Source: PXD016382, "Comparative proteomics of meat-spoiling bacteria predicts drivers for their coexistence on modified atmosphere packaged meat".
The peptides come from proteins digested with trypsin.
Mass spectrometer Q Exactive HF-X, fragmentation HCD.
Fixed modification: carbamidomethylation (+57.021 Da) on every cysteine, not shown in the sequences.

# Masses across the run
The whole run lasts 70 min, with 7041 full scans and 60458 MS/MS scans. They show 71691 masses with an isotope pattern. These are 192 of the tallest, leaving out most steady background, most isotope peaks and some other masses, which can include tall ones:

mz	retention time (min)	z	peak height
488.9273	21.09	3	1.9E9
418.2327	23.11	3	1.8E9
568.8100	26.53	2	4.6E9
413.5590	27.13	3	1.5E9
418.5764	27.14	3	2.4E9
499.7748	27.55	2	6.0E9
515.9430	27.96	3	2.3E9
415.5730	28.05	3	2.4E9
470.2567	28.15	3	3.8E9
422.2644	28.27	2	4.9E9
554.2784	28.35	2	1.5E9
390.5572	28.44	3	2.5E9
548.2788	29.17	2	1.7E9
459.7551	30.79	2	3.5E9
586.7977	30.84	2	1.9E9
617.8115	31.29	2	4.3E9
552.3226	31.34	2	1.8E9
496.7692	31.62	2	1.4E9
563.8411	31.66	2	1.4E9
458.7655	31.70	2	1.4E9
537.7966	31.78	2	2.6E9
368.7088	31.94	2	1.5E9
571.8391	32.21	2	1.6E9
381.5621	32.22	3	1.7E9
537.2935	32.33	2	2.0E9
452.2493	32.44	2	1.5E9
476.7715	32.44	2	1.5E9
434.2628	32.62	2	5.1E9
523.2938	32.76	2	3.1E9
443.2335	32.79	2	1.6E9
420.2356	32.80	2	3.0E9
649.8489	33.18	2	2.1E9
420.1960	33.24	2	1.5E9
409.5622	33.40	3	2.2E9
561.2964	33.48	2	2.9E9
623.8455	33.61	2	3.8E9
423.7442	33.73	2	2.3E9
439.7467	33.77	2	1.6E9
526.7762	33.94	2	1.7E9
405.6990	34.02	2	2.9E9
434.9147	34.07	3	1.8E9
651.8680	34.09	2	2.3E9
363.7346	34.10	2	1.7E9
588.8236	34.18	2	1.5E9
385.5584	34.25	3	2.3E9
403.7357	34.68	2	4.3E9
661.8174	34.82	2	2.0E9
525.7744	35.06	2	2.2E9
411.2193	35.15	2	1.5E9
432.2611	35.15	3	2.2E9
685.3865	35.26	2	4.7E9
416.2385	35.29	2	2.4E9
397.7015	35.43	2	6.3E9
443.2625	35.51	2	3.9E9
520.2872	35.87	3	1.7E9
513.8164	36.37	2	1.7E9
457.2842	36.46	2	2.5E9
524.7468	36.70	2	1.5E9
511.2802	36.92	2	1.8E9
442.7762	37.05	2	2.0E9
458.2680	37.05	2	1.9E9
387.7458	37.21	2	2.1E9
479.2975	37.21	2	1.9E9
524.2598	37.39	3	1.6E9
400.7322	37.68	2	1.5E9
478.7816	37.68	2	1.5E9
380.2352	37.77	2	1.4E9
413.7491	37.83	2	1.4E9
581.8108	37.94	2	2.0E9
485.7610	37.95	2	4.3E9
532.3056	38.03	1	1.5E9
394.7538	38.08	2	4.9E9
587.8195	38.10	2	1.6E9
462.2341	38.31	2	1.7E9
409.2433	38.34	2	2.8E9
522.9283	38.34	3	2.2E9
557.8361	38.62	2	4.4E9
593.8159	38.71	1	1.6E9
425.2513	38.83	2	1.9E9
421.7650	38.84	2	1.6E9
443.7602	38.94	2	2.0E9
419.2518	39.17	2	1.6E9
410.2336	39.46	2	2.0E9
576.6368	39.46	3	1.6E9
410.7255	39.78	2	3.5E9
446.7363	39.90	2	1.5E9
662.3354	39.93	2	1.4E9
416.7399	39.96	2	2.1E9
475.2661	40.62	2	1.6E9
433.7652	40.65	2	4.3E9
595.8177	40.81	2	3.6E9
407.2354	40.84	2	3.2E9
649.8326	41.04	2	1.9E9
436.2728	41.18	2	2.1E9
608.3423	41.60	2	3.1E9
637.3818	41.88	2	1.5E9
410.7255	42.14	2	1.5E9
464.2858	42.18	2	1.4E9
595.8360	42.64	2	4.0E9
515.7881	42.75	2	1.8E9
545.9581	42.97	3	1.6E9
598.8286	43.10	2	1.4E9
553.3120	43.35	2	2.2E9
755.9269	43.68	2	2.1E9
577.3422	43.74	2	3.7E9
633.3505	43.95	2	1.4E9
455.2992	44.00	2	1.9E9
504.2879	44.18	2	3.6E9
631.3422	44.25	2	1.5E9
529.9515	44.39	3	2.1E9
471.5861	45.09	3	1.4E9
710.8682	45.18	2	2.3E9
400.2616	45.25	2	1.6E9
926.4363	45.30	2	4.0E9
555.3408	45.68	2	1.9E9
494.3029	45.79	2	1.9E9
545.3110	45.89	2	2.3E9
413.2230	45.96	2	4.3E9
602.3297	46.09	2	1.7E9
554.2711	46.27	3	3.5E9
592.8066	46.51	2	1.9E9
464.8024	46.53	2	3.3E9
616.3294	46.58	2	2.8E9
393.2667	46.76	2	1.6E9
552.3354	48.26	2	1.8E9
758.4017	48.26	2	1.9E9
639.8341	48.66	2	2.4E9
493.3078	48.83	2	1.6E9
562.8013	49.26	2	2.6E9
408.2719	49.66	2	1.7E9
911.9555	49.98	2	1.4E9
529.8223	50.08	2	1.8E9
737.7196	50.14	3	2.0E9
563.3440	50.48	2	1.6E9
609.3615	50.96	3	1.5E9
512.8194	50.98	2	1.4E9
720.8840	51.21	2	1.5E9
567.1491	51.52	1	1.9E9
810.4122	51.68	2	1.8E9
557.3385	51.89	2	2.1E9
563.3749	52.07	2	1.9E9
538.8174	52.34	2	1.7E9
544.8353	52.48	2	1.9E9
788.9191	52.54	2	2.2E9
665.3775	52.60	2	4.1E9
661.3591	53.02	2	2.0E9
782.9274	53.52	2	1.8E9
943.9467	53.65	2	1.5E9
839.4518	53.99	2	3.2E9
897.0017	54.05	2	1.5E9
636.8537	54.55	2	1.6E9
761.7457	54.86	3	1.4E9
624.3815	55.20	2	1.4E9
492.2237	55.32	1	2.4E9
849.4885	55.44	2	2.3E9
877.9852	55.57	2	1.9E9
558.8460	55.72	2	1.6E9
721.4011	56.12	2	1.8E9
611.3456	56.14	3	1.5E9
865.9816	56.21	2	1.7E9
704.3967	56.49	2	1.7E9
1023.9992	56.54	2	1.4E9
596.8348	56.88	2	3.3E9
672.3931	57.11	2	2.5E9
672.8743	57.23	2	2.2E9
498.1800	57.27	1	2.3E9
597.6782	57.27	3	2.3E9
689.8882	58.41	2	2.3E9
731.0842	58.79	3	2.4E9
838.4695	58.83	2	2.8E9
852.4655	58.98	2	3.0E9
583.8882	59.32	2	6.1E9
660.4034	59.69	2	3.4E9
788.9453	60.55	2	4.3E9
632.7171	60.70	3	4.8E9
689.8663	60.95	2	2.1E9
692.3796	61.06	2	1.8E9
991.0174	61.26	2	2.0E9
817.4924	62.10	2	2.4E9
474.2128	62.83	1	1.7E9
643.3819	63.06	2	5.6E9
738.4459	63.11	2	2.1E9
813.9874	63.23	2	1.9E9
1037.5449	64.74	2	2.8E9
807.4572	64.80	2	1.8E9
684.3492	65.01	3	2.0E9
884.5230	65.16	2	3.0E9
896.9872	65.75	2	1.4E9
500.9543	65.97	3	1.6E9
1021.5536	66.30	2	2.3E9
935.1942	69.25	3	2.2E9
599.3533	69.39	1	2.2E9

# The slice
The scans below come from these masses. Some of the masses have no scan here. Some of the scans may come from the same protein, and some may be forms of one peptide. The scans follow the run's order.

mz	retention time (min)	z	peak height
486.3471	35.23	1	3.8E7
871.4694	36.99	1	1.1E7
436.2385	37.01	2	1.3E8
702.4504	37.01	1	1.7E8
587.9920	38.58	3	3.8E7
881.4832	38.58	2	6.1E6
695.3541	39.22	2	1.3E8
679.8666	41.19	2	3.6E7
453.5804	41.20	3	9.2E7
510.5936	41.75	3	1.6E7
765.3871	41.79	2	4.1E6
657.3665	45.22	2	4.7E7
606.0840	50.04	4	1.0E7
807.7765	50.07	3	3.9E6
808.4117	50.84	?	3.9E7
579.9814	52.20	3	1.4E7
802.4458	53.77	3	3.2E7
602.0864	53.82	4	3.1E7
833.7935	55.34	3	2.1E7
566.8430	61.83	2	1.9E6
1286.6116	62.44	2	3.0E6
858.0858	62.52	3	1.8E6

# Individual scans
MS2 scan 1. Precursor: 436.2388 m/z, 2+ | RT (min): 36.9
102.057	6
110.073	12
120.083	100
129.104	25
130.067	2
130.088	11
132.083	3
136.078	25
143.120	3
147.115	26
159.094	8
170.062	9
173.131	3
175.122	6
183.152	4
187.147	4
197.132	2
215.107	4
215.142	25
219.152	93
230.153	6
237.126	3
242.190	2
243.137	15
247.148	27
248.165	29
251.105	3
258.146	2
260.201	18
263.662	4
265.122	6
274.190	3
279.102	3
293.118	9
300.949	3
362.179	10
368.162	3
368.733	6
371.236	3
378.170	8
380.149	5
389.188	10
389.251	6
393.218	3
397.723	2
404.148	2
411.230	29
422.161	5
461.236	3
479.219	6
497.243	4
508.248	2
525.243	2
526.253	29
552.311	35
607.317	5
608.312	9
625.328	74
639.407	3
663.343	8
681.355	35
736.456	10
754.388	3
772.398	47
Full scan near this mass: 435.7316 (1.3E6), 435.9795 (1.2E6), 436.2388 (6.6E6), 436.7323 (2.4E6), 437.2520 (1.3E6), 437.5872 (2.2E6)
Possible peptides:
* VFVDYTK - 99%
Peak annotations:
102.057	6	?
110.073	12	?
120.083	100	immonium F
129.104	25	y1-H2O
130.067	2	?
130.088	11	y1-NH3
132.083	3	?
136.078	25	immonium Y
143.120	3	?
147.115	26	y1
159.094	8	?
170.062	9	?
173.131	3	?
175.122	6	?
183.152	4	?
187.147	4	?
197.132	2	?
215.107	4	internal VD
215.142	25	?
219.152	93	a2
230.153	6	y2-H2O
237.126	3	internal YT-CO
242.190	2	?
243.137	15	?
247.148	27	b2
248.165	29	y2
251.105	3	internal DY-CO
258.146	2	?
260.201	18	?
263.662	4	?
265.122	6	internal YT
274.190	3	?
279.102	3	internal DY
293.118	9	?
300.949	3	?
362.179	10	internal FVD
368.162	3	?
368.733	6	?
371.236	3	?
378.170	8	internal VDY
380.149	5	internal DYT
389.188	10	?
389.251	6	?
393.218	3	y3-H2O
397.723	2	?
404.148	2	?
411.230	29	y3
422.161	5	?
461.236	3	?
479.219	6	internal VDYT
497.243	4	?
508.248	2	y4-H2O
525.243	2	internal FVDY
526.253	29	y4
552.311	35	?
607.317	5	y5-H2O
608.312	9	?
625.328	74	y5
639.407	3	?
663.343	8	?
681.355	35	?
736.456	10	?
754.388	3	y6-H2O
772.398	47	y6

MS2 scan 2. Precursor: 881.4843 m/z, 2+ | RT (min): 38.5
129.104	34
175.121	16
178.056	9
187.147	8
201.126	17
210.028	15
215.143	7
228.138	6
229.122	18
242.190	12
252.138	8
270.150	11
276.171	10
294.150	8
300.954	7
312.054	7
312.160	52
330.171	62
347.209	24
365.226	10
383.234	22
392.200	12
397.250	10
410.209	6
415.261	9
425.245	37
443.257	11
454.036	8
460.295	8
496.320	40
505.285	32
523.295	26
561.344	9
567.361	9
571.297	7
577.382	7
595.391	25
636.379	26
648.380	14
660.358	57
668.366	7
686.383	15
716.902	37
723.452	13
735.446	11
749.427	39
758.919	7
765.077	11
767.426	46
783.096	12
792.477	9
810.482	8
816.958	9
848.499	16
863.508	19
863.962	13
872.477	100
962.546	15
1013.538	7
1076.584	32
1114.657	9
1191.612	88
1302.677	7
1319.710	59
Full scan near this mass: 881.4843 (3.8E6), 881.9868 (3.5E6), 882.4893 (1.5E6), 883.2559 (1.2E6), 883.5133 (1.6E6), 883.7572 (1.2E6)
Possible peptides:
* EVTIKDNNVTSTIATR - 99%
Peak annotations:
129.104	34	?
175.121	16	y1
178.056	9	?
187.147	8	internal TI-CO
201.126	17	a2
210.028	15	?
215.143	7	internal TI
228.138	6	?
229.122	18	b2
242.190	12	internal IK
252.138	8	?
270.150	11	?
276.171	10	y2
294.150	8	?
300.954	7	?
312.054	7	?
312.160	52	b3-H2O
330.171	62	b3
347.209	24	y3
365.226	10	?
383.234	22	?
392.200	12	?
397.250	10	?
410.209	6	?
415.261	9	a4
425.245	37	b4-H2O
443.257	11	b4
454.036	8	?
460.295	8	y4
496.320	40	?
505.285	32	?
523.295	26	?
561.344	9	y5
567.361	9	?
571.297	7	?
577.382	7	?
595.391	25	?
636.379	26	?
648.380	14	y6
660.358	57	y12^2+
668.366	7	b6-H2O
686.383	15	b6
716.902	37	y13^2+
723.452	13	?
735.446	11	?
749.427	39	y7
758.919	7	y14-NH3^2+
765.077	11	?
767.426	46	y14^2+
783.096	12	?
792.477	9	?
810.482	8	?
816.958	9	y15^2+
848.499	16	y8
863.508	19	?
863.962	13	?
872.477	100	precursor-H2O^2+
962.546	15	y9
1013.538	7	b9
1076.584	32	y10
1114.657	9	?
1191.612	88	y11
1302.677	7	b12
1319.710	59	y12

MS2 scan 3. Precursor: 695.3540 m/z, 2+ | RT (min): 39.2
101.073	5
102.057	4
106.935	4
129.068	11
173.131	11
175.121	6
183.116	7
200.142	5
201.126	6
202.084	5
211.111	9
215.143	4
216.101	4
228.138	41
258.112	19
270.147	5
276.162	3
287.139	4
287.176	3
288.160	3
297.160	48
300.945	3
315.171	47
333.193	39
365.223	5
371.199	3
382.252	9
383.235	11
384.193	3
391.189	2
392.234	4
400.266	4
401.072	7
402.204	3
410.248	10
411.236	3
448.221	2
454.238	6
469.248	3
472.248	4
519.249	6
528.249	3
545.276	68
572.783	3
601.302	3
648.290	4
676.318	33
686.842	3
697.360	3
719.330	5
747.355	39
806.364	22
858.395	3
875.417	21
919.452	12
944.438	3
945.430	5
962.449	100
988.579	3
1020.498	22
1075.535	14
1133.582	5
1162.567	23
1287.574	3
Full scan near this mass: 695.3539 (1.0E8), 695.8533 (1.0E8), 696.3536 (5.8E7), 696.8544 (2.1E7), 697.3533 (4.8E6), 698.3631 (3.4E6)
Possible peptides:
* LNSISQAMPDGTR - 99%
Peak annotations:
101.073	5	immonium Q
102.057	4	?
106.935	4	?
129.068	11	?
173.131	11	internal SI-CO
175.121	6	y1
183.116	7	internal SI-H2O
200.142	5	a2
201.126	6	internal SI
202.084	5	internal NS
211.111	9	b2-NH3
215.143	4	?
216.101	4	internal SQ
228.138	41	b2
258.112	19	?
270.147	5	internal SIS-H2O
276.162	3	?
287.139	4	internal SQA
287.176	3	a3
288.160	3	internal SIS
297.160	48	b3-H2O
300.945	3	?
315.171	47	b3
333.193	39	y3
365.223	5	?
371.199	3	?
382.252	9	?
383.235	11	?
384.193	3	?
391.189	2	?
392.234	4	?
400.266	4	?
401.072	7	?
402.204	3	internal NSIS
410.248	10	b4-H2O
411.236	3	?
448.221	2	y4
454.238	6	?
469.248	3	?
472.248	4	?
519.249	6	?
528.249	3	y5-NH3
545.276	68	y5
572.783	3	y11-H2O^2+
601.302	3	?
648.290	4	?
676.318	33	y6
686.842	3	precursor-NH3^2+
697.360	3	b7-NH3
719.330	5	?
747.355	39	y7
806.364	22	?
858.395	3	y8-NH3
875.417	21	y8
919.452	12	?
944.438	3	y9-H2O
945.430	5	y9-NH3
962.449	100	y9
988.579	3	?
1020.498	22	?
1075.535	14	y10
1133.582	5	?
1162.567	23	y11
1287.574	3	?
Probably mixed in: GAEITISAEGADEK (2+, m/z 695.85): b2 129.068, b3 258.112, b4 371.199, y3 391.189, b5 472.248, y5 519.249, y6 648.290, y7 719.330, y8 806.364, y9 919.452, y10 1020.498, y11 1133.582

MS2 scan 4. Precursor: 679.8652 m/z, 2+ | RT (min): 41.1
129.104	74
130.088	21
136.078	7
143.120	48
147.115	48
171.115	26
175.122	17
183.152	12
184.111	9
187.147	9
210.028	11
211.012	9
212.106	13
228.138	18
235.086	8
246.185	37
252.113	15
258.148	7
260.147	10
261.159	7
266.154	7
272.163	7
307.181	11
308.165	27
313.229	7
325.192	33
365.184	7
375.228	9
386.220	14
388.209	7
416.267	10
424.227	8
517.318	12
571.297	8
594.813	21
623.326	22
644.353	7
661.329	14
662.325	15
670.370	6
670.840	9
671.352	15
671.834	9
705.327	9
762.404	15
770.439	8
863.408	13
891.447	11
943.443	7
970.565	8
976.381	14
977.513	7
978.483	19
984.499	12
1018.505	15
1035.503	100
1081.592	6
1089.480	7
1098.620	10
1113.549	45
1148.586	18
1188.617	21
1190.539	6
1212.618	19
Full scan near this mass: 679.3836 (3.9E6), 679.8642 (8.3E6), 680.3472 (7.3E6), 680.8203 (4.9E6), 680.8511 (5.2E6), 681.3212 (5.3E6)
Possible peptides:
* AVGLGDRWEEVK - 99%
Peak annotations:
129.104	74	y1-H2O
130.088	21	y1-NH3
136.078	7	?
143.120	48	a2
147.115	48	y1
171.115	26	b2
175.122	17	?
183.152	12	?
184.111	9	?
187.147	9	?
210.028	11	?
211.012	9	?
212.106	13	?
228.138	18	b3
235.086	8	?
246.185	37	y2
252.113	15	?
258.148	7	?
260.147	10	?
261.159	7	?
266.154	7	?
272.163	7	?
307.181	11	?
308.165	27	?
313.229	7	?
325.192	33	?
365.184	7	?
375.228	9	y3
386.220	14	?
388.209	7	?
416.267	10	?
424.227	8	?
517.318	12	?
571.297	8	?
594.813	21	y10^2+
623.326	22	?
644.353	7	y11^2+
661.329	14	?
662.325	15	?
670.370	6	?
670.840	9	?
671.352	15	precursor-NH3^2+
671.834	9	?
705.327	9	?
762.404	15	?
770.439	8	?
863.408	13	?
891.447	11	?
943.443	7	?
970.565	8	?
976.381	14	?
977.513	7	?
978.483	19	?
984.499	12	b9
1018.505	15	y8
1035.503	100	?
1081.592	6	?
1089.480	7	?
1098.620	10	?
1113.549	45	b10
1148.586	18	?
1188.617	21	y10
1190.539	6	?
1212.618	19	b11

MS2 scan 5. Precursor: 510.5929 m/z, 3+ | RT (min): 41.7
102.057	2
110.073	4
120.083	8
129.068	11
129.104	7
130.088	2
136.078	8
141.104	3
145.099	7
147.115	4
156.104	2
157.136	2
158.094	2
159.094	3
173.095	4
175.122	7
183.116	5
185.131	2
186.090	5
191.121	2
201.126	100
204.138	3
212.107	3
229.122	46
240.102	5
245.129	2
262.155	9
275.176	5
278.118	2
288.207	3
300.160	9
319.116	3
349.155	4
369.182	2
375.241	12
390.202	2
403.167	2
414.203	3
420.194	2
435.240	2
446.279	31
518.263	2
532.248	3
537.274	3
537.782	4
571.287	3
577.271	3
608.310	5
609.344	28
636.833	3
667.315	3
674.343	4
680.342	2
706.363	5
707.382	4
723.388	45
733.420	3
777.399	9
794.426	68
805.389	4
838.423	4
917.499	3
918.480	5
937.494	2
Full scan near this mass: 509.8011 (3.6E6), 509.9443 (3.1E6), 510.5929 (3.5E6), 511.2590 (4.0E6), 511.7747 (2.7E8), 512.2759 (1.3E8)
Possible peptides:
* EQPTHVMVAFDAGK - 90%
Peak annotations:
102.057	2	a1
110.073	4	immonium H
120.083	8	immonium F
129.068	11	?
129.104	7	y1-H2O
130.088	2	y1-NH3
136.078	8	?
141.104	3	?
145.099	7	?
147.115	4	y1
156.104	2	?
157.136	2	?
158.094	2	?
159.094	3	?
173.095	4	?
175.122	7	?
183.116	5	?
185.131	2	?
186.090	5	?
191.121	2	?
201.126	100	?
204.138	3	y2
212.107	3	?
229.122	46	?
240.102	5	b2-H2O
245.129	2	?
262.155	9	?
275.176	5	y3
278.118	2	?
288.207	3	?
300.160	9	?
319.116	3	?
349.155	4	?
369.182	2	?
375.241	12	?
390.202	2	y4
403.167	2	?
414.203	3	?
420.194	2	?
435.240	2	?
446.279	31	?
518.263	2	?
532.248	3	?
537.274	3	y5
537.782	4	y10^2+
571.287	3	?
577.271	3	?
608.310	5	y6
609.344	28	?
636.833	3	y12^2+
667.315	3	?
674.343	4	?
680.342	2	?
706.363	5	?
707.382	4	y7
723.388	45	?
733.420	3	?
777.399	9	?
794.426	68	?
805.389	4	?
838.423	4	y8
917.499	3	?
918.480	5	?
937.494	2	y9

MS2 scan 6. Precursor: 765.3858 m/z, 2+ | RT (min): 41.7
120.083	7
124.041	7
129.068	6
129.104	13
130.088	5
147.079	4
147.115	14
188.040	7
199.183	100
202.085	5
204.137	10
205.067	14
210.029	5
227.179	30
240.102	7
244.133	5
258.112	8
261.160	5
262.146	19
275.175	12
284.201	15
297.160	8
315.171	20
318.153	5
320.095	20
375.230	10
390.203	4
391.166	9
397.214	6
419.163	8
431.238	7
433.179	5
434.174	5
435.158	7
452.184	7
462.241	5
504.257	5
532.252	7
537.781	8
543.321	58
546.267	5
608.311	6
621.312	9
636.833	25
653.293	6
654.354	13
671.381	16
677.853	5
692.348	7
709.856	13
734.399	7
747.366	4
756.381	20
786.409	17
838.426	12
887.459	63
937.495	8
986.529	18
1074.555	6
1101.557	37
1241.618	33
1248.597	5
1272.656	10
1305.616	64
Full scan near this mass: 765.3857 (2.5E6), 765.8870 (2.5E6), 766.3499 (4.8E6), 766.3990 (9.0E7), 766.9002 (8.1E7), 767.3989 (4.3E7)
The same neutral mass as scan 5, in a different charge state and at about the same time. Shared peaks include scan 5's y2, y3, y4, y6, y8, y9, y10^2+ and y12^2+.
Possible peptides:
* EQPTHVMVAFDAGK - 99%
Peak annotations:
120.083	7	immonium F
124.041	7	?
129.068	6	?
129.104	13	y1-H2O
130.088	5	y1-NH3
147.079	4	?
147.115	14	y1
188.040	7	?
199.183	100	?
202.085	5	?
204.137	10	y2
205.067	14	?
210.029	5	?
227.179	30	?
240.102	7	b2-H2O
244.133	5	?
258.112	8	b2
261.160	5	?
262.146	19	?
275.175	12	y3
284.201	15	?
297.160	8	?
315.171	20	?
318.153	5	?
320.095	20	?
375.230	10	?
390.203	4	y4
391.166	9	?
397.214	6	?
419.163	8	?
431.238	7	?
433.179	5	?
434.174	5	?
435.158	7	?
452.184	7	?
462.241	5	?
504.257	5	?
532.252	7	?
537.781	8	y10^2+
543.321	58	?
546.267	5	?
608.311	6	y6
621.312	9	?
636.833	25	y12^2+
653.293	6	?
654.354	13	?
671.381	16	?
677.853	5	?
692.348	7	b6
709.856	13	?
734.399	7	?
747.366	4	?
756.381	20	precursor-H2O^2+
786.409	17	?
838.426	12	y8
887.459	63	?
937.495	8	y9
986.529	18	?
1074.555	6	y10
1101.557	37	?
1241.618	33	?
1248.597	5	?
1272.656	10	y12
1305.616	64	?

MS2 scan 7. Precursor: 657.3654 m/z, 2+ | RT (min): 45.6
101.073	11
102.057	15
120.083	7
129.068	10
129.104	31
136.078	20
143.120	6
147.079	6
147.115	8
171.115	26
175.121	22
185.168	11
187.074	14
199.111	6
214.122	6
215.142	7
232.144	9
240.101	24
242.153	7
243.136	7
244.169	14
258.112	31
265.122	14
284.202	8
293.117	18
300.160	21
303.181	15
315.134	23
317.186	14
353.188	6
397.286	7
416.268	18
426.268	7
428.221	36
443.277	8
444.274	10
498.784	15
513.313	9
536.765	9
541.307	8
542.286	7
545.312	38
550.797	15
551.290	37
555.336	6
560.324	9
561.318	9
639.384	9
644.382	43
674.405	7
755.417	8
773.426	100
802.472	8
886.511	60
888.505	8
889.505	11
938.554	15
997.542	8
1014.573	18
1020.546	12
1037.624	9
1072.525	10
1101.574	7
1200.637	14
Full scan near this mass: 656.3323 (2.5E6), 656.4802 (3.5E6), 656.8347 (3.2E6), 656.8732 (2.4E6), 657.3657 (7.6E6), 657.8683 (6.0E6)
Possible peptides:
* LGEQIEVEIQR - 99%
Peak annotations:
101.073	11	immonium Q
102.057	15	immonium E
120.083	7	?
129.068	10	?
129.104	31	?
136.078	20	?
143.120	6	a2
147.079	6	?
147.115	8	?
171.115	26	b2
175.121	22	y1
185.168	11	?
187.074	14	internal GE
199.111	6	?
214.122	6	?
215.142	7	internal IE-CO
232.144	9	?
240.101	24	internal EQ-H2O
242.153	7	internal QI
243.136	7	internal IE
244.169	14	?
258.112	31	internal EQ
265.122	14	?
284.202	8	?
293.117	18	?
300.160	21	b3
303.181	15	y2
315.134	23	internal GEQ
317.186	14	?
353.188	6	?
397.286	7	?
416.268	18	y3
426.268	7	?
428.221	36	b4
443.277	8	?
444.274	10	?
498.784	15	y8-H2O^2+
513.313	9	a5
536.765	9	?
541.307	8	b5
542.286	7	?
545.312	38	y4
550.797	15	?
551.290	37	?
555.336	6	?
560.324	9	?
561.318	9	?
639.384	9	?
644.382	43	y5
674.405	7	?
755.417	8	y6-H2O
773.426	100	y6
802.472	8	?
886.511	60	y7
888.505	8	?
889.505	11	?
938.554	15	?
997.542	8	y8-NH3
1014.573	18	y8
1020.546	12	?
1037.624	9	?
1072.525	10	?
1101.574	7	?
1200.637	14	y10

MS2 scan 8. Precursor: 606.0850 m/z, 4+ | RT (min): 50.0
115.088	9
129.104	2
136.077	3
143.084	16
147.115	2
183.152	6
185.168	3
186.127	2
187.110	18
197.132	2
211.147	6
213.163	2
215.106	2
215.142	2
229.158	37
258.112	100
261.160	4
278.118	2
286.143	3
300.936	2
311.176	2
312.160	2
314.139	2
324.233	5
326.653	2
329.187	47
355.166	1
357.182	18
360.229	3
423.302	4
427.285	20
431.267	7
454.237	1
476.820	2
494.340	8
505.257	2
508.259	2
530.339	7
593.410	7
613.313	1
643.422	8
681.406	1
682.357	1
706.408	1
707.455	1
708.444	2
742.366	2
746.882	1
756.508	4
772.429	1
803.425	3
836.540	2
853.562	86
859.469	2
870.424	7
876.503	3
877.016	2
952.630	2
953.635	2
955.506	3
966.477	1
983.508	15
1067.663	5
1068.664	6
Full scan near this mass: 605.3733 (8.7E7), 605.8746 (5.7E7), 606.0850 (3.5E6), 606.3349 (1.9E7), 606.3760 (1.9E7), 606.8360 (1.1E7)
Possible peptides:
* GHVGATM(ox)PGSVLQVLVSPGDKVEK - 60%
* other - 40%
Peak annotations:
115.088	9	?
129.104	2	?
136.077	3	?
143.084	16	?
147.115	2	y1
183.152	6	?
185.168	3	?
186.127	2	?
187.110	18	?
197.132	2	?
211.147	6	?
213.163	2	?
215.106	2	?
215.142	2	?
229.158	37	?
258.112	100	?
261.160	4	?
278.118	2	?
286.143	3	?
300.936	2	?
311.176	2	?
312.160	2	?
314.139	2	?
324.233	5	?
326.653	2	b7-H2O^2+
329.187	47	y6-H2O^2+
355.166	1	?
357.182	18	?
360.229	3	?
423.302	4	?
427.285	20	?
431.267	7	?
454.237	1	?
476.820	2	?
494.340	8	?
505.257	2	b6-H2O
508.259	2	?
530.339	7	?
593.410	7	?
613.313	1	?
643.422	8	?
681.406	1	?
682.357	1	?
706.408	1	y13^2+
707.455	1	?
708.444	2	?
742.366	2	?
746.882	1	?
756.508	4	?
772.429	1	y7
803.425	3	?
836.540	2	?
853.562	86	?
859.469	2	?
870.424	7	?
876.503	3	y17^2+
877.016	2	?
952.630	2	?
953.635	2	?
955.506	3	?
966.477	1	?
983.508	15	?
1067.663	5	?
1068.664	6	?

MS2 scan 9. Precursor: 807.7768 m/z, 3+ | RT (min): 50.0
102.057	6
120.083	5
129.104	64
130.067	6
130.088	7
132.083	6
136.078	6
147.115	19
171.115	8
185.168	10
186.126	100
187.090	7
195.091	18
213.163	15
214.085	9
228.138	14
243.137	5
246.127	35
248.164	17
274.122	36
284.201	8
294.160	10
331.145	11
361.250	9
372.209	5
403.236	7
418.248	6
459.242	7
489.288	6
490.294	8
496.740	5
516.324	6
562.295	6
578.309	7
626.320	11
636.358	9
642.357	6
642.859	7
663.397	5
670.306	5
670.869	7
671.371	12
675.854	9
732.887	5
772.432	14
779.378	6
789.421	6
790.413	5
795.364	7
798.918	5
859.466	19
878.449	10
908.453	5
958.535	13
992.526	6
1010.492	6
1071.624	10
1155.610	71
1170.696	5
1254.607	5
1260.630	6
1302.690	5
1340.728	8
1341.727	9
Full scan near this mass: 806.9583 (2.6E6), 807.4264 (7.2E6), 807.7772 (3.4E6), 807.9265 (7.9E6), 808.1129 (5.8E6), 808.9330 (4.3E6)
Possible peptides:
* GHVGATM(ox)PGSVLQVLVSPGDKVEK - 90%
Peak annotations:
102.057	6	immonium E
120.083	5	?
129.104	64	y1-H2O
130.067	6	?
130.088	7	y1-NH3
132.083	6	?
136.078	6	?
147.115	19	y1
171.115	8	?
185.168	10	?
186.126	100	?
187.090	7	?
195.091	18	b2
213.163	15	?
214.085	9	?
228.138	14	?
243.137	5	?
246.127	35	?
248.164	17	?
274.122	36	?
284.201	8	?
294.160	10	b3
331.145	11	?
361.250	9	?
372.209	5	?
403.236	7	?
418.248	6	?
459.242	7	?
489.288	6	?
490.294	8	?
496.740	5	b11-H2O^2+
516.324	6	?
562.295	6	b12^2+
578.309	7	?
626.320	11	b13^2+
636.358	9	?
642.357	6	?
642.859	7	?
663.397	5	?
670.306	5	b7
670.869	7	?
671.371	12	?
675.854	9	b14^2+
732.887	5	?
772.432	14	y7
779.378	6	?
789.421	6	?
790.413	5	?
795.364	7	?
798.918	5	?
859.466	19	y8
878.449	10	?
908.453	5	?
958.535	13	y9
992.526	6	?
1010.492	6	b11
1071.624	10	y10
1155.610	71	?
1170.696	5	y11
1254.607	5	?
1260.630	6	?
1302.690	5	?
1340.728	8	?
1341.727	9	?
Probably mixed in: SWGKPYEYLELTK (2+, m/z 807.43): y2 248.164, b2 274.122, b3 331.145, y3 361.250, b4 459.242, y4 490.294, y9 1155.610, y11 1340.728

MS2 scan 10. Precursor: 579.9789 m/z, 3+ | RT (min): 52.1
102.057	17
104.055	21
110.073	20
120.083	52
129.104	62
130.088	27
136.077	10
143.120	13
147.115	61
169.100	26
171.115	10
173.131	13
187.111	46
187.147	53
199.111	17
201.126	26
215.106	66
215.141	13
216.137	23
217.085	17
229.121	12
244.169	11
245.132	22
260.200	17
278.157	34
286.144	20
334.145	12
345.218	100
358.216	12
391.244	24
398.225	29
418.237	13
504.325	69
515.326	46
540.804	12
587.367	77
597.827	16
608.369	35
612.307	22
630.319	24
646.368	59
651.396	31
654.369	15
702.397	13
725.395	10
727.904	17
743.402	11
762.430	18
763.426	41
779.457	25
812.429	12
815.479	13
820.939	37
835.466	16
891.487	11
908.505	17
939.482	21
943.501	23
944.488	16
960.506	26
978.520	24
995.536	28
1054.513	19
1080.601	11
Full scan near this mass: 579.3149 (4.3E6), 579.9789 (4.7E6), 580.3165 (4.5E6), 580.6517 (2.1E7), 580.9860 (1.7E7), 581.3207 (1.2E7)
Possible peptides:
* SKTPSELSEQFPFIK - 90%
Peak annotations:
102.057	17	immonium E
104.055	21	?
110.073	20	?
120.083	52	immonium F
129.104	62	y1-H2O
130.088	27	y1-NH3
136.077	10	?
143.120	13	?
147.115	61	y1
169.100	26	?
171.115	10	?
173.131	13	?
187.111	46	?
187.147	53	?
199.111	17	b2-NH3
201.126	26	?
215.106	66	?
215.141	13	?
216.137	23	b2
217.085	17	?
229.121	12	?
244.169	11	?
245.132	22	?
260.200	17	y2
278.157	34	?
286.144	20	internal TPS
334.145	12	?
345.218	100	?
358.216	12	internal PFI
391.244	24	?
398.225	29	?
418.237	13	?
504.325	69	y4
515.326	46	?
540.804	12	?
587.367	77	?
597.827	16	?
608.369	35	?
612.307	22	b6-H2O
630.319	24	b6
646.368	59	?
651.396	31	y5
654.369	15	?
702.397	13	?
725.395	10	b7-H2O
727.904	17	?
743.402	11	b7
762.430	18	y6-NH3
763.426	41	?
779.457	25	y6
812.429	12	b8-H2O
815.479	13	?
820.939	37	?
835.466	16	?
891.487	11	?
908.505	17	y7
939.482	21	?
943.501	23	?
944.488	16	?
960.506	26	?
978.520	24	?
995.536	28	y8
1054.513	19	?
1080.601	11	?
Probably mixed in: IFHPIPEGSIMGIPTK (3+, m/z 579.66): y3 345.218, b3 398.225, y5 515.326, b5 608.369, y6 646.368, b8 891.487, b9 978.520

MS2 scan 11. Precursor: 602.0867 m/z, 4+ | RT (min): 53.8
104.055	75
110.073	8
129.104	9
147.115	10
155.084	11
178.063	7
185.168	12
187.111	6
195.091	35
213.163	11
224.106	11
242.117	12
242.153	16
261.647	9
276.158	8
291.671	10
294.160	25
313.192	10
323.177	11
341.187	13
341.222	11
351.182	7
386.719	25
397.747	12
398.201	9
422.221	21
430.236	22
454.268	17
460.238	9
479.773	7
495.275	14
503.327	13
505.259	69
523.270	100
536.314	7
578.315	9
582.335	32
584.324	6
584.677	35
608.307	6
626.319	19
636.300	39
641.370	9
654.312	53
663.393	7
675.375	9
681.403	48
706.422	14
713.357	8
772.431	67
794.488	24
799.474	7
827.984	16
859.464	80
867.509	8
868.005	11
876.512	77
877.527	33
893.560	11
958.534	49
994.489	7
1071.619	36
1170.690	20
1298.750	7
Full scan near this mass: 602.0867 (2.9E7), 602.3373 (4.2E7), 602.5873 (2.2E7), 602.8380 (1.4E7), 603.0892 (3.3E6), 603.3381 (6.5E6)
Compared with scan 9, this peptide measures about 15.99 Da lighter. Recurring here: that scan's b2, b3, y1, y7, y8, y9, y10 and y11. Shifted by that mass: scan 9's b7 to 654.312, b11 to 994.489.
Possible peptides:
* GHVGATMPGSVLQVLVSPGDKVEK - 99%
Peak annotations:
104.055	75	immonium M
110.073	8	immonium H
129.104	9	y1-H2O
147.115	10	y1
155.084	11	internal PG
178.063	7	?
185.168	12	internal VL-CO
187.111	6	internal SV
195.091	35	b2
213.163	11	internal VL
224.106	11	internal PGS-H2O
242.117	12	internal PGS
242.153	16	internal LQ
261.647	9	?
276.158	8	y2
291.671	10	?
294.160	25	b3
313.192	10	?
323.177	11	?
341.187	13	internal PGSV
341.222	11	internal VLQ
351.182	7	b4
386.719	25	y7^2+
397.747	12	?
398.201	9	?
422.221	21	b5
430.236	22	y8^2+
454.268	17	?
460.238	9	?
479.773	7	y9^2+
495.275	14	a6
503.327	13	y4
505.259	69	b6-H2O
523.270	100	b6
536.314	7	y10^2+
578.315	9	?
582.335	32	internal PGSVLQ
584.324	6	?
584.677	35	y17^3+
608.307	6	?
626.319	19	a7
636.300	39	b7-H2O
641.370	9	y12-NH3^2+
654.312	53	b7
663.393	7	?
675.375	9	y6
681.403	48	?
706.422	14	y13^2+
713.357	8	?
772.431	67	y7
794.488	24	?
799.474	7	y15^2+
827.984	16	y16^2+
859.464	80	y8
867.509	8	y17-H2O^2+
868.005	11	y17-NH3^2+
876.512	77	y17^2+
877.527	33	?
893.560	11	?
958.534	49	y9
994.489	7	b11
1071.619	36	y10
1170.690	20	y11
1298.750	7	y12

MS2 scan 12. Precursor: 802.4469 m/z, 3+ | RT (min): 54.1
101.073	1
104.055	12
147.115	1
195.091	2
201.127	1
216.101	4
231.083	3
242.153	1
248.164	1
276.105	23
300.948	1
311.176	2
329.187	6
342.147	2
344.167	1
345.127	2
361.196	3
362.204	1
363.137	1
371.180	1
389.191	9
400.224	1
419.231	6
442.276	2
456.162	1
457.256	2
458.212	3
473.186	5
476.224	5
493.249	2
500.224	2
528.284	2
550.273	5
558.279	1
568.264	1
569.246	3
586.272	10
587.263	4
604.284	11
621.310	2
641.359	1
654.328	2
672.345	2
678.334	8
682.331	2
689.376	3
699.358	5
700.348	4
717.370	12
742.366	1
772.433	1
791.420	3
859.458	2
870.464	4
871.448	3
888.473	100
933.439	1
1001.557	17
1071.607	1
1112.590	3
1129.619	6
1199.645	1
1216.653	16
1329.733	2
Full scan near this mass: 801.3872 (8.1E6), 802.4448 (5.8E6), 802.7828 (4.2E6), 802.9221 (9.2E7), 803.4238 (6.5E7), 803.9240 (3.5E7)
The same neutral mass as scan 11, at another charge and at about the same time. Shared peaks include scan 11's b2, y1, y7, y8 and y10.
Possible peptides:
* GHVGATMPGSVLQVLVSPGDKVEK - 60%
* other - 40%
Peak annotations:
101.073	1	immonium Q
104.055	12	immonium M
147.115	1	y1
195.091	2	b2
201.127	1	?
216.101	4	?
231.083	3	?
242.153	1	?
248.164	1	?
276.105	23	?
300.948	1	?
311.176	2	?
329.187	6	y6-H2O^2+
342.147	2	?
344.167	1	?
345.127	2	?
361.196	3	?
362.204	1	?
363.137	1	?
371.180	1	?
389.191	9	?
400.224	1	?
419.231	6	?
442.276	2	?
456.162	1	?
457.256	2	?
458.212	3	?
473.186	5	?
476.224	5	?
493.249	2	?
500.224	2	?
528.284	2	?
550.273	5	?
558.279	1	?
568.264	1	?
569.246	3	?
586.272	10	?
587.263	4	?
604.284	11	?
621.310	2	?
641.359	1	y12-NH3^2+
654.328	2	?
672.345	2	?
678.334	8	?
682.331	2	?
689.376	3	?
699.358	5	?
700.348	4	?
717.370	12	?
742.366	1	?
772.433	1	y7
791.420	3	?
859.458	2	y8
870.464	4	?
871.448	3	?
888.473	100	?
933.439	1	?
1001.557	17	?
1071.607	1	y10
1112.590	3	?
1129.619	6	?
1199.645	1	?
1216.653	16	?
1329.733	2	?
Probably mixed in: SGMLSQIPLGAMGNTK (2+, m/z 802.92): y2 248.164, b3 276.105, b4 389.191, y4 419.231, b5 476.224, y5 550.273, b6 604.284, y6 621.310, y7 678.334, b7 717.370, y8 791.420, y9 888.473, y10 1001.557, y11 1129.619, y12 1216.653, y13 1329.733

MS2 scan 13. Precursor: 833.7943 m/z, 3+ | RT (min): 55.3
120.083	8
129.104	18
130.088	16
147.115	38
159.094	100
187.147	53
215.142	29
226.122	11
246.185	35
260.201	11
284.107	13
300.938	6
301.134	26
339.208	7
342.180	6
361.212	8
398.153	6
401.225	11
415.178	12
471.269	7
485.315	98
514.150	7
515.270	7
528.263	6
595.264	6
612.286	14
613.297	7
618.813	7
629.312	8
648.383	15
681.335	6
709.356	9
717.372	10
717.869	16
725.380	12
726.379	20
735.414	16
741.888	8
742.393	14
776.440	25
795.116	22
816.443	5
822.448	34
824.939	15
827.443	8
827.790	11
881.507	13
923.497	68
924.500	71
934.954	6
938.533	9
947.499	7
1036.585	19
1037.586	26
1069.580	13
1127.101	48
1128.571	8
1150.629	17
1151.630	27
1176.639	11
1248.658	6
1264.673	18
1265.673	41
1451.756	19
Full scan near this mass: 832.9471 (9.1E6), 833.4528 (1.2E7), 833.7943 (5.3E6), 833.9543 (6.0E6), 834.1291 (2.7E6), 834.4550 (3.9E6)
Possible peptides:
* DREAITVRPGTLLEPINFDDVK with an M+1 precursor - 90%
Peak annotations:
120.083	8	immonium F
129.104	18	y1-H2O
130.088	16	y1-NH3
147.115	38	y1
159.094	100	?
187.147	53	?
215.142	29	?
226.122	11	?
246.185	35	y2
260.201	11	?
284.107	13	?
300.938	6	?
301.134	26	?
339.208	7	?
342.180	6	?
361.212	8	y3
398.153	6	?
401.225	11	?
415.178	12	?
471.269	7	b8^2+
485.315	98	?
514.150	7	?
515.270	7	?
528.263	6	?
595.264	6	?
612.286	14	?
613.297	7	?
618.813	7	?
629.312	8	?
648.383	15	?
681.335	6	?
709.356	9	?
717.372	10	?
717.869	16	?
725.380	12	?
726.379	20	?
735.414	16	?
741.888	8	?
742.393	14	?
776.440	25	b14^2+
795.116	22	y21^3+
816.443	5	?
822.448	34	?
824.939	15	?
827.443	8	?
827.790	11	precursor-NH3^3+
881.507	13	b16^2+
923.497	68	?
924.500	71	b8-NH3
934.954	6	?
938.533	9	b17^2+
947.499	7	y8
1036.585	19	?
1037.586	26	?
1069.580	13	b19^2+
1127.101	48	b20^2+
1128.571	8	?
1150.629	17	?
1151.630	27	?
1176.639	11	b21^2+
1248.658	6	?
1264.673	18	?
1265.673	41	?
1451.756	19	?

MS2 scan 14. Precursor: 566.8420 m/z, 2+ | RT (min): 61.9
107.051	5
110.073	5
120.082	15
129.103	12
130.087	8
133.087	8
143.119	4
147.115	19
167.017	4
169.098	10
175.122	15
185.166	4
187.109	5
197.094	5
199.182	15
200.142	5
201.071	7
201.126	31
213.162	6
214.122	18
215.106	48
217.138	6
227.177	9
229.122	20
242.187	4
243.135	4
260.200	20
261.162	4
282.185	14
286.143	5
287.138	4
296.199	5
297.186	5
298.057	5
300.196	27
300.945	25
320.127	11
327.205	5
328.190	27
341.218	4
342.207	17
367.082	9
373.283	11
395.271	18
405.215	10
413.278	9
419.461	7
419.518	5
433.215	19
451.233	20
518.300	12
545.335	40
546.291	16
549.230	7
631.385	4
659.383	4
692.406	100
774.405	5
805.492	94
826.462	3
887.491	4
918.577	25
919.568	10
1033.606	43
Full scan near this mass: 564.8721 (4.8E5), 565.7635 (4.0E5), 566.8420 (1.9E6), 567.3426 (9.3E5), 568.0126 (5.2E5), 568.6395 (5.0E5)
Possible peptides:
* VN(deam)LLFGDIIK - 99%
Peak annotations:
107.051	5	?
110.073	5	?
120.082	15	immonium F
129.103	12	y1-H2O
130.087	8	y1-NH3
133.087	8	?
143.119	4	?
147.115	19	y1
167.017	4	?
169.098	10	?
175.122	15	?
185.166	4	?
187.109	5	a2
197.094	5	b2-H2O
199.182	15	internal LL-CO
200.142	5	?
201.071	7	?
201.126	31	internal N(deam)L-CO
213.162	6	?
214.122	18	?
215.106	48	b2
217.138	6	?
227.177	9	internal LL
229.122	20	internal N(deam)L
242.187	4	y2-H2O
243.135	4	?
260.200	20	y2
261.162	4	internal LF
282.185	14	?
286.143	5	internal GDI
287.138	4	?
296.199	5	?
297.186	5	?
298.057	5	?
300.196	27	a3
300.945	25	?
320.127	11	internal FGD
327.205	5	?
328.190	27	b3
341.218	4	?
342.207	17	internal N(deam)LL
367.082	9	?
373.283	11	y3
395.271	18	?
405.215	10	?
413.278	9	?
419.461	7	?
419.518	5	?
433.215	19	internal LFGD
451.233	20	?
518.300	12	?
545.335	40	y5
546.291	16	?
549.230	7	?
631.385	4	?
659.383	4	?
692.406	100	y6
774.405	5	?
805.492	94	y7
826.462	3	?
887.491	4	?
918.577	25	y8
919.568	10	?
1033.606	43	y9

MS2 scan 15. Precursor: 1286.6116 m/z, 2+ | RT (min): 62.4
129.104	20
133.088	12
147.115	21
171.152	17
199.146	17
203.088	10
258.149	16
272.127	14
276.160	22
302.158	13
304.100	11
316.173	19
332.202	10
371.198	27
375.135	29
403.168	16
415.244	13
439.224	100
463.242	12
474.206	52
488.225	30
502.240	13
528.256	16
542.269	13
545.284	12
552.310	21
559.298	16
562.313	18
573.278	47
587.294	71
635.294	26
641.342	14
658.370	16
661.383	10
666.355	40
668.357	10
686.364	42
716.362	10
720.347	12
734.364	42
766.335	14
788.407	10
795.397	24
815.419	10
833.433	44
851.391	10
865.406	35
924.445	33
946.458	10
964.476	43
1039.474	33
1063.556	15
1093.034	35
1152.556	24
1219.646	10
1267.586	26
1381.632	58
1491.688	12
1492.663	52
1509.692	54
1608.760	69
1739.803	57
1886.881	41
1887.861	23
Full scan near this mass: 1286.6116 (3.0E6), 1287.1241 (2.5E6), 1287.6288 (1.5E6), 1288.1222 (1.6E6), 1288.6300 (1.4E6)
Possible peptides:
* VVGDMALFMVQNDLDEENIYEK - 90%
Peak annotations:
129.104	20	y1-H2O
133.088	12	?
147.115	21	y1
171.152	17	a2
199.146	17	b2
203.088	10	internal MA
258.149	16	y2-H2O
272.127	14	internal VGD
276.160	22	y2
302.158	13	?
304.100	11	internal GDM
316.173	19	internal MAL
332.202	10	internal ALF
371.198	27	b4
375.135	29	?
403.168	16	internal VGDM
415.244	13	?
439.224	100	y3
463.242	12	internal MALF
474.206	52	?
488.225	30	?
502.240	13	b5
528.256	16	?
542.269	13	?
545.284	12	a6
552.310	21	y4
559.298	16	?
562.313	18	?
573.278	47	b6
587.294	71	?
635.294	26	?
641.342	14	?
658.370	16	a7
661.383	10	?
666.355	40	y5
668.357	10	b7-H2O
686.364	42	b7
716.362	10	?
720.347	12	?
734.364	42	?
766.335	14	?
788.407	10	?
795.397	24	y6
815.419	10	b8-H2O
833.433	44	b8
851.391	10	?
865.406	35	?
924.445	33	y7
946.458	10	b9-H2O
964.476	43	b9
1039.474	33	y8
1063.556	15	b10
1093.034	35	?
1152.556	24	y9
1219.646	10	?
1267.586	26	y10
1381.632	58	y11
1491.688	12	y12-H2O
1492.663	52	y12-NH3
1509.692	54	y12
1608.760	69	y13
1739.803	57	y14
1886.881	41	y15
1887.861	23	?

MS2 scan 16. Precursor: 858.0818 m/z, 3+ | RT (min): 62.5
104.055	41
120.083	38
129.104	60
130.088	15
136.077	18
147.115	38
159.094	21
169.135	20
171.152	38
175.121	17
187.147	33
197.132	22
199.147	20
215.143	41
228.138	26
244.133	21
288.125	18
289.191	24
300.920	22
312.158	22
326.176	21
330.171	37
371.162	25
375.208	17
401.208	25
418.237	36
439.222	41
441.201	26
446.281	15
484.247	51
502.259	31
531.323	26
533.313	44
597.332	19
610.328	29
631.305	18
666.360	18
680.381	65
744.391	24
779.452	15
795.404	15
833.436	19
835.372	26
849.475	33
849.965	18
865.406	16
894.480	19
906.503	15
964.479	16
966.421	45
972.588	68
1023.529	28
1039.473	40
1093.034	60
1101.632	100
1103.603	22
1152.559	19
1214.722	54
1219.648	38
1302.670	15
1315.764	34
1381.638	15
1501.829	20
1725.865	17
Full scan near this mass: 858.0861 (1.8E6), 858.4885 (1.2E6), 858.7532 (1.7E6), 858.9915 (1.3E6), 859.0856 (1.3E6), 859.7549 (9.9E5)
Same neutral mass as scan 15, in a different charge state and at about the same time. Shared peaks include that scan's b9, y1, y3, y5, y6, y8, y9 and y11.
Possible peptides:
* VVGDMALFMVQNDLDEENIYEK - 90%
Peak annotations:
104.055	41	immonium M
120.083	38	immonium F
129.104	60	y1-H2O
130.088	15	y1-NH3
136.077	18	immonium Y
147.115	38	y1
159.094	21	?
169.135	20	?
171.152	38	a2
175.121	17	?
187.147	33	?
197.132	22	?
199.147	20	b2
215.143	41	?
228.138	26	?
244.133	21	?
288.125	18	?
289.191	24	?
300.920	22	?
312.158	22	?
326.176	21	?
330.171	37	?
371.162	25	?
375.208	17	?
401.208	25	?
418.237	36	?
439.222	41	y3
441.201	26	?
446.281	15	?
484.247	51	?
502.259	31	?
531.323	26	?
533.313	44	?
597.332	19	?
610.328	29	?
631.305	18	?
666.360	18	y5
680.381	65	?
744.391	24	?
779.452	15	?
795.404	15	y6
833.436	19	b8
835.372	26	?
849.475	33	?
849.965	18	?
865.406	16	?
894.480	19	?
906.503	15	?
964.479	16	b9
966.421	45	?
972.588	68	?
1023.529	28	?
1039.473	40	y8
1093.034	60	?
1101.632	100	?
1103.603	22	?
1152.559	19	y9
1214.722	54	?
1219.648	38	?
1302.670	15	?
1315.764	34	?
1381.638	15	y11
1501.829	20	?
1725.865	17	?

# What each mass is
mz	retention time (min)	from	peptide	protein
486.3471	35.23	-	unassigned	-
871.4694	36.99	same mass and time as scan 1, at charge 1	VFVDYTK	Pyruvate carboxylase (A0A1D2LTM3)
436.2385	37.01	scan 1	VFVDYTK	Pyruvate carboxylase (A0A1D2LTM3)
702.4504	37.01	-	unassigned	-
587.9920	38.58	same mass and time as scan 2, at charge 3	EVTIKDNNVTSTIATR	Pyruvate carboxylase (A0A1D2LTM3)
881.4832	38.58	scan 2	EVTIKDNNVTSTIATR	Pyruvate carboxylase (A0A1D2LTM3)
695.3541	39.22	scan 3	LNSISQAMPDGTR	Pyruvate carboxylase (A0A1D2LTM3)
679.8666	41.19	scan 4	AVGLGDRWEEVK	Pyruvate carboxylase (A0A1D2LTM3)
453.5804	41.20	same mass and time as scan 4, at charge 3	AVGLGDRWEEVK	Pyruvate carboxylase (A0A1D2LTM3)
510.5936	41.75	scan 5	EQPTHVMVAFDAGK	polA
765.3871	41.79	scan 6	EQPTHVMVAFDAGK	polA
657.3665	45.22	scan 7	LGEQIEVEIQR	Pyruvate carboxylase (A0A1D2LTM3)
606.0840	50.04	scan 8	GHVGATM(ox)PGSVLQVLVSPGDKVEK (uncertain)	Pyruvate carboxylase (A0A1D2LTM3), if the peptide is right
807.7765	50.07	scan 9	GHVGATM(ox)PGSVLQVLVSPGDKVEK	Pyruvate carboxylase (A0A1D2LTM3)
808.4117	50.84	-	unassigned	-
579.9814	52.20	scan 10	SKTPSELSEQFPFIK	polA
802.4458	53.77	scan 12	GHVGATMPGSVLQVLVSPGDKVEK (uncertain)	Pyruvate carboxylase (A0A1D2LTM3), if the peptide is right
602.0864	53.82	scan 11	GHVGATMPGSVLQVLVSPGDKVEK	Pyruvate carboxylase (A0A1D2LTM3)
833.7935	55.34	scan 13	DREAITVRPGTLLEPINFDDVK with an M+1 precursor	Pyruvate carboxylase (A0A1D2LTM3)
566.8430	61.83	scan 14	VN(deam)LLFGDIIK	Pyruvate carboxylase (A0A1D2LTM3)
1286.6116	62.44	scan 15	VVGDMALFMVQNDLDEENIYEK	Pyruvate carboxylase (A0A1D2LTM3)
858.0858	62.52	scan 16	VVGDMALFMVQNDLDEENIYEK	Pyruvate carboxylase (A0A1D2LTM3)

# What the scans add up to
- Scans 1, 2, 3, 4, 7, 9, 11, 13, 14, 15 and 16: 9 peptides of Pyruvate carboxylase (CNY62_02285, A0A1D2LTM3). These scans cover residues 846-857, 863-872, 879-900, 936-957, 982-988, 1010-1020, 1028-1040, 1052-1067 and 1076-1099 of its 1144 residues. Scans 8 and 12 may belong here too.
- Scans 5, 6 and 10: 2 peptides of DNA polymerase I (polA, A0A1D2LXK9). These scans cover residues 50-63 and 79-93 of its 879 residues.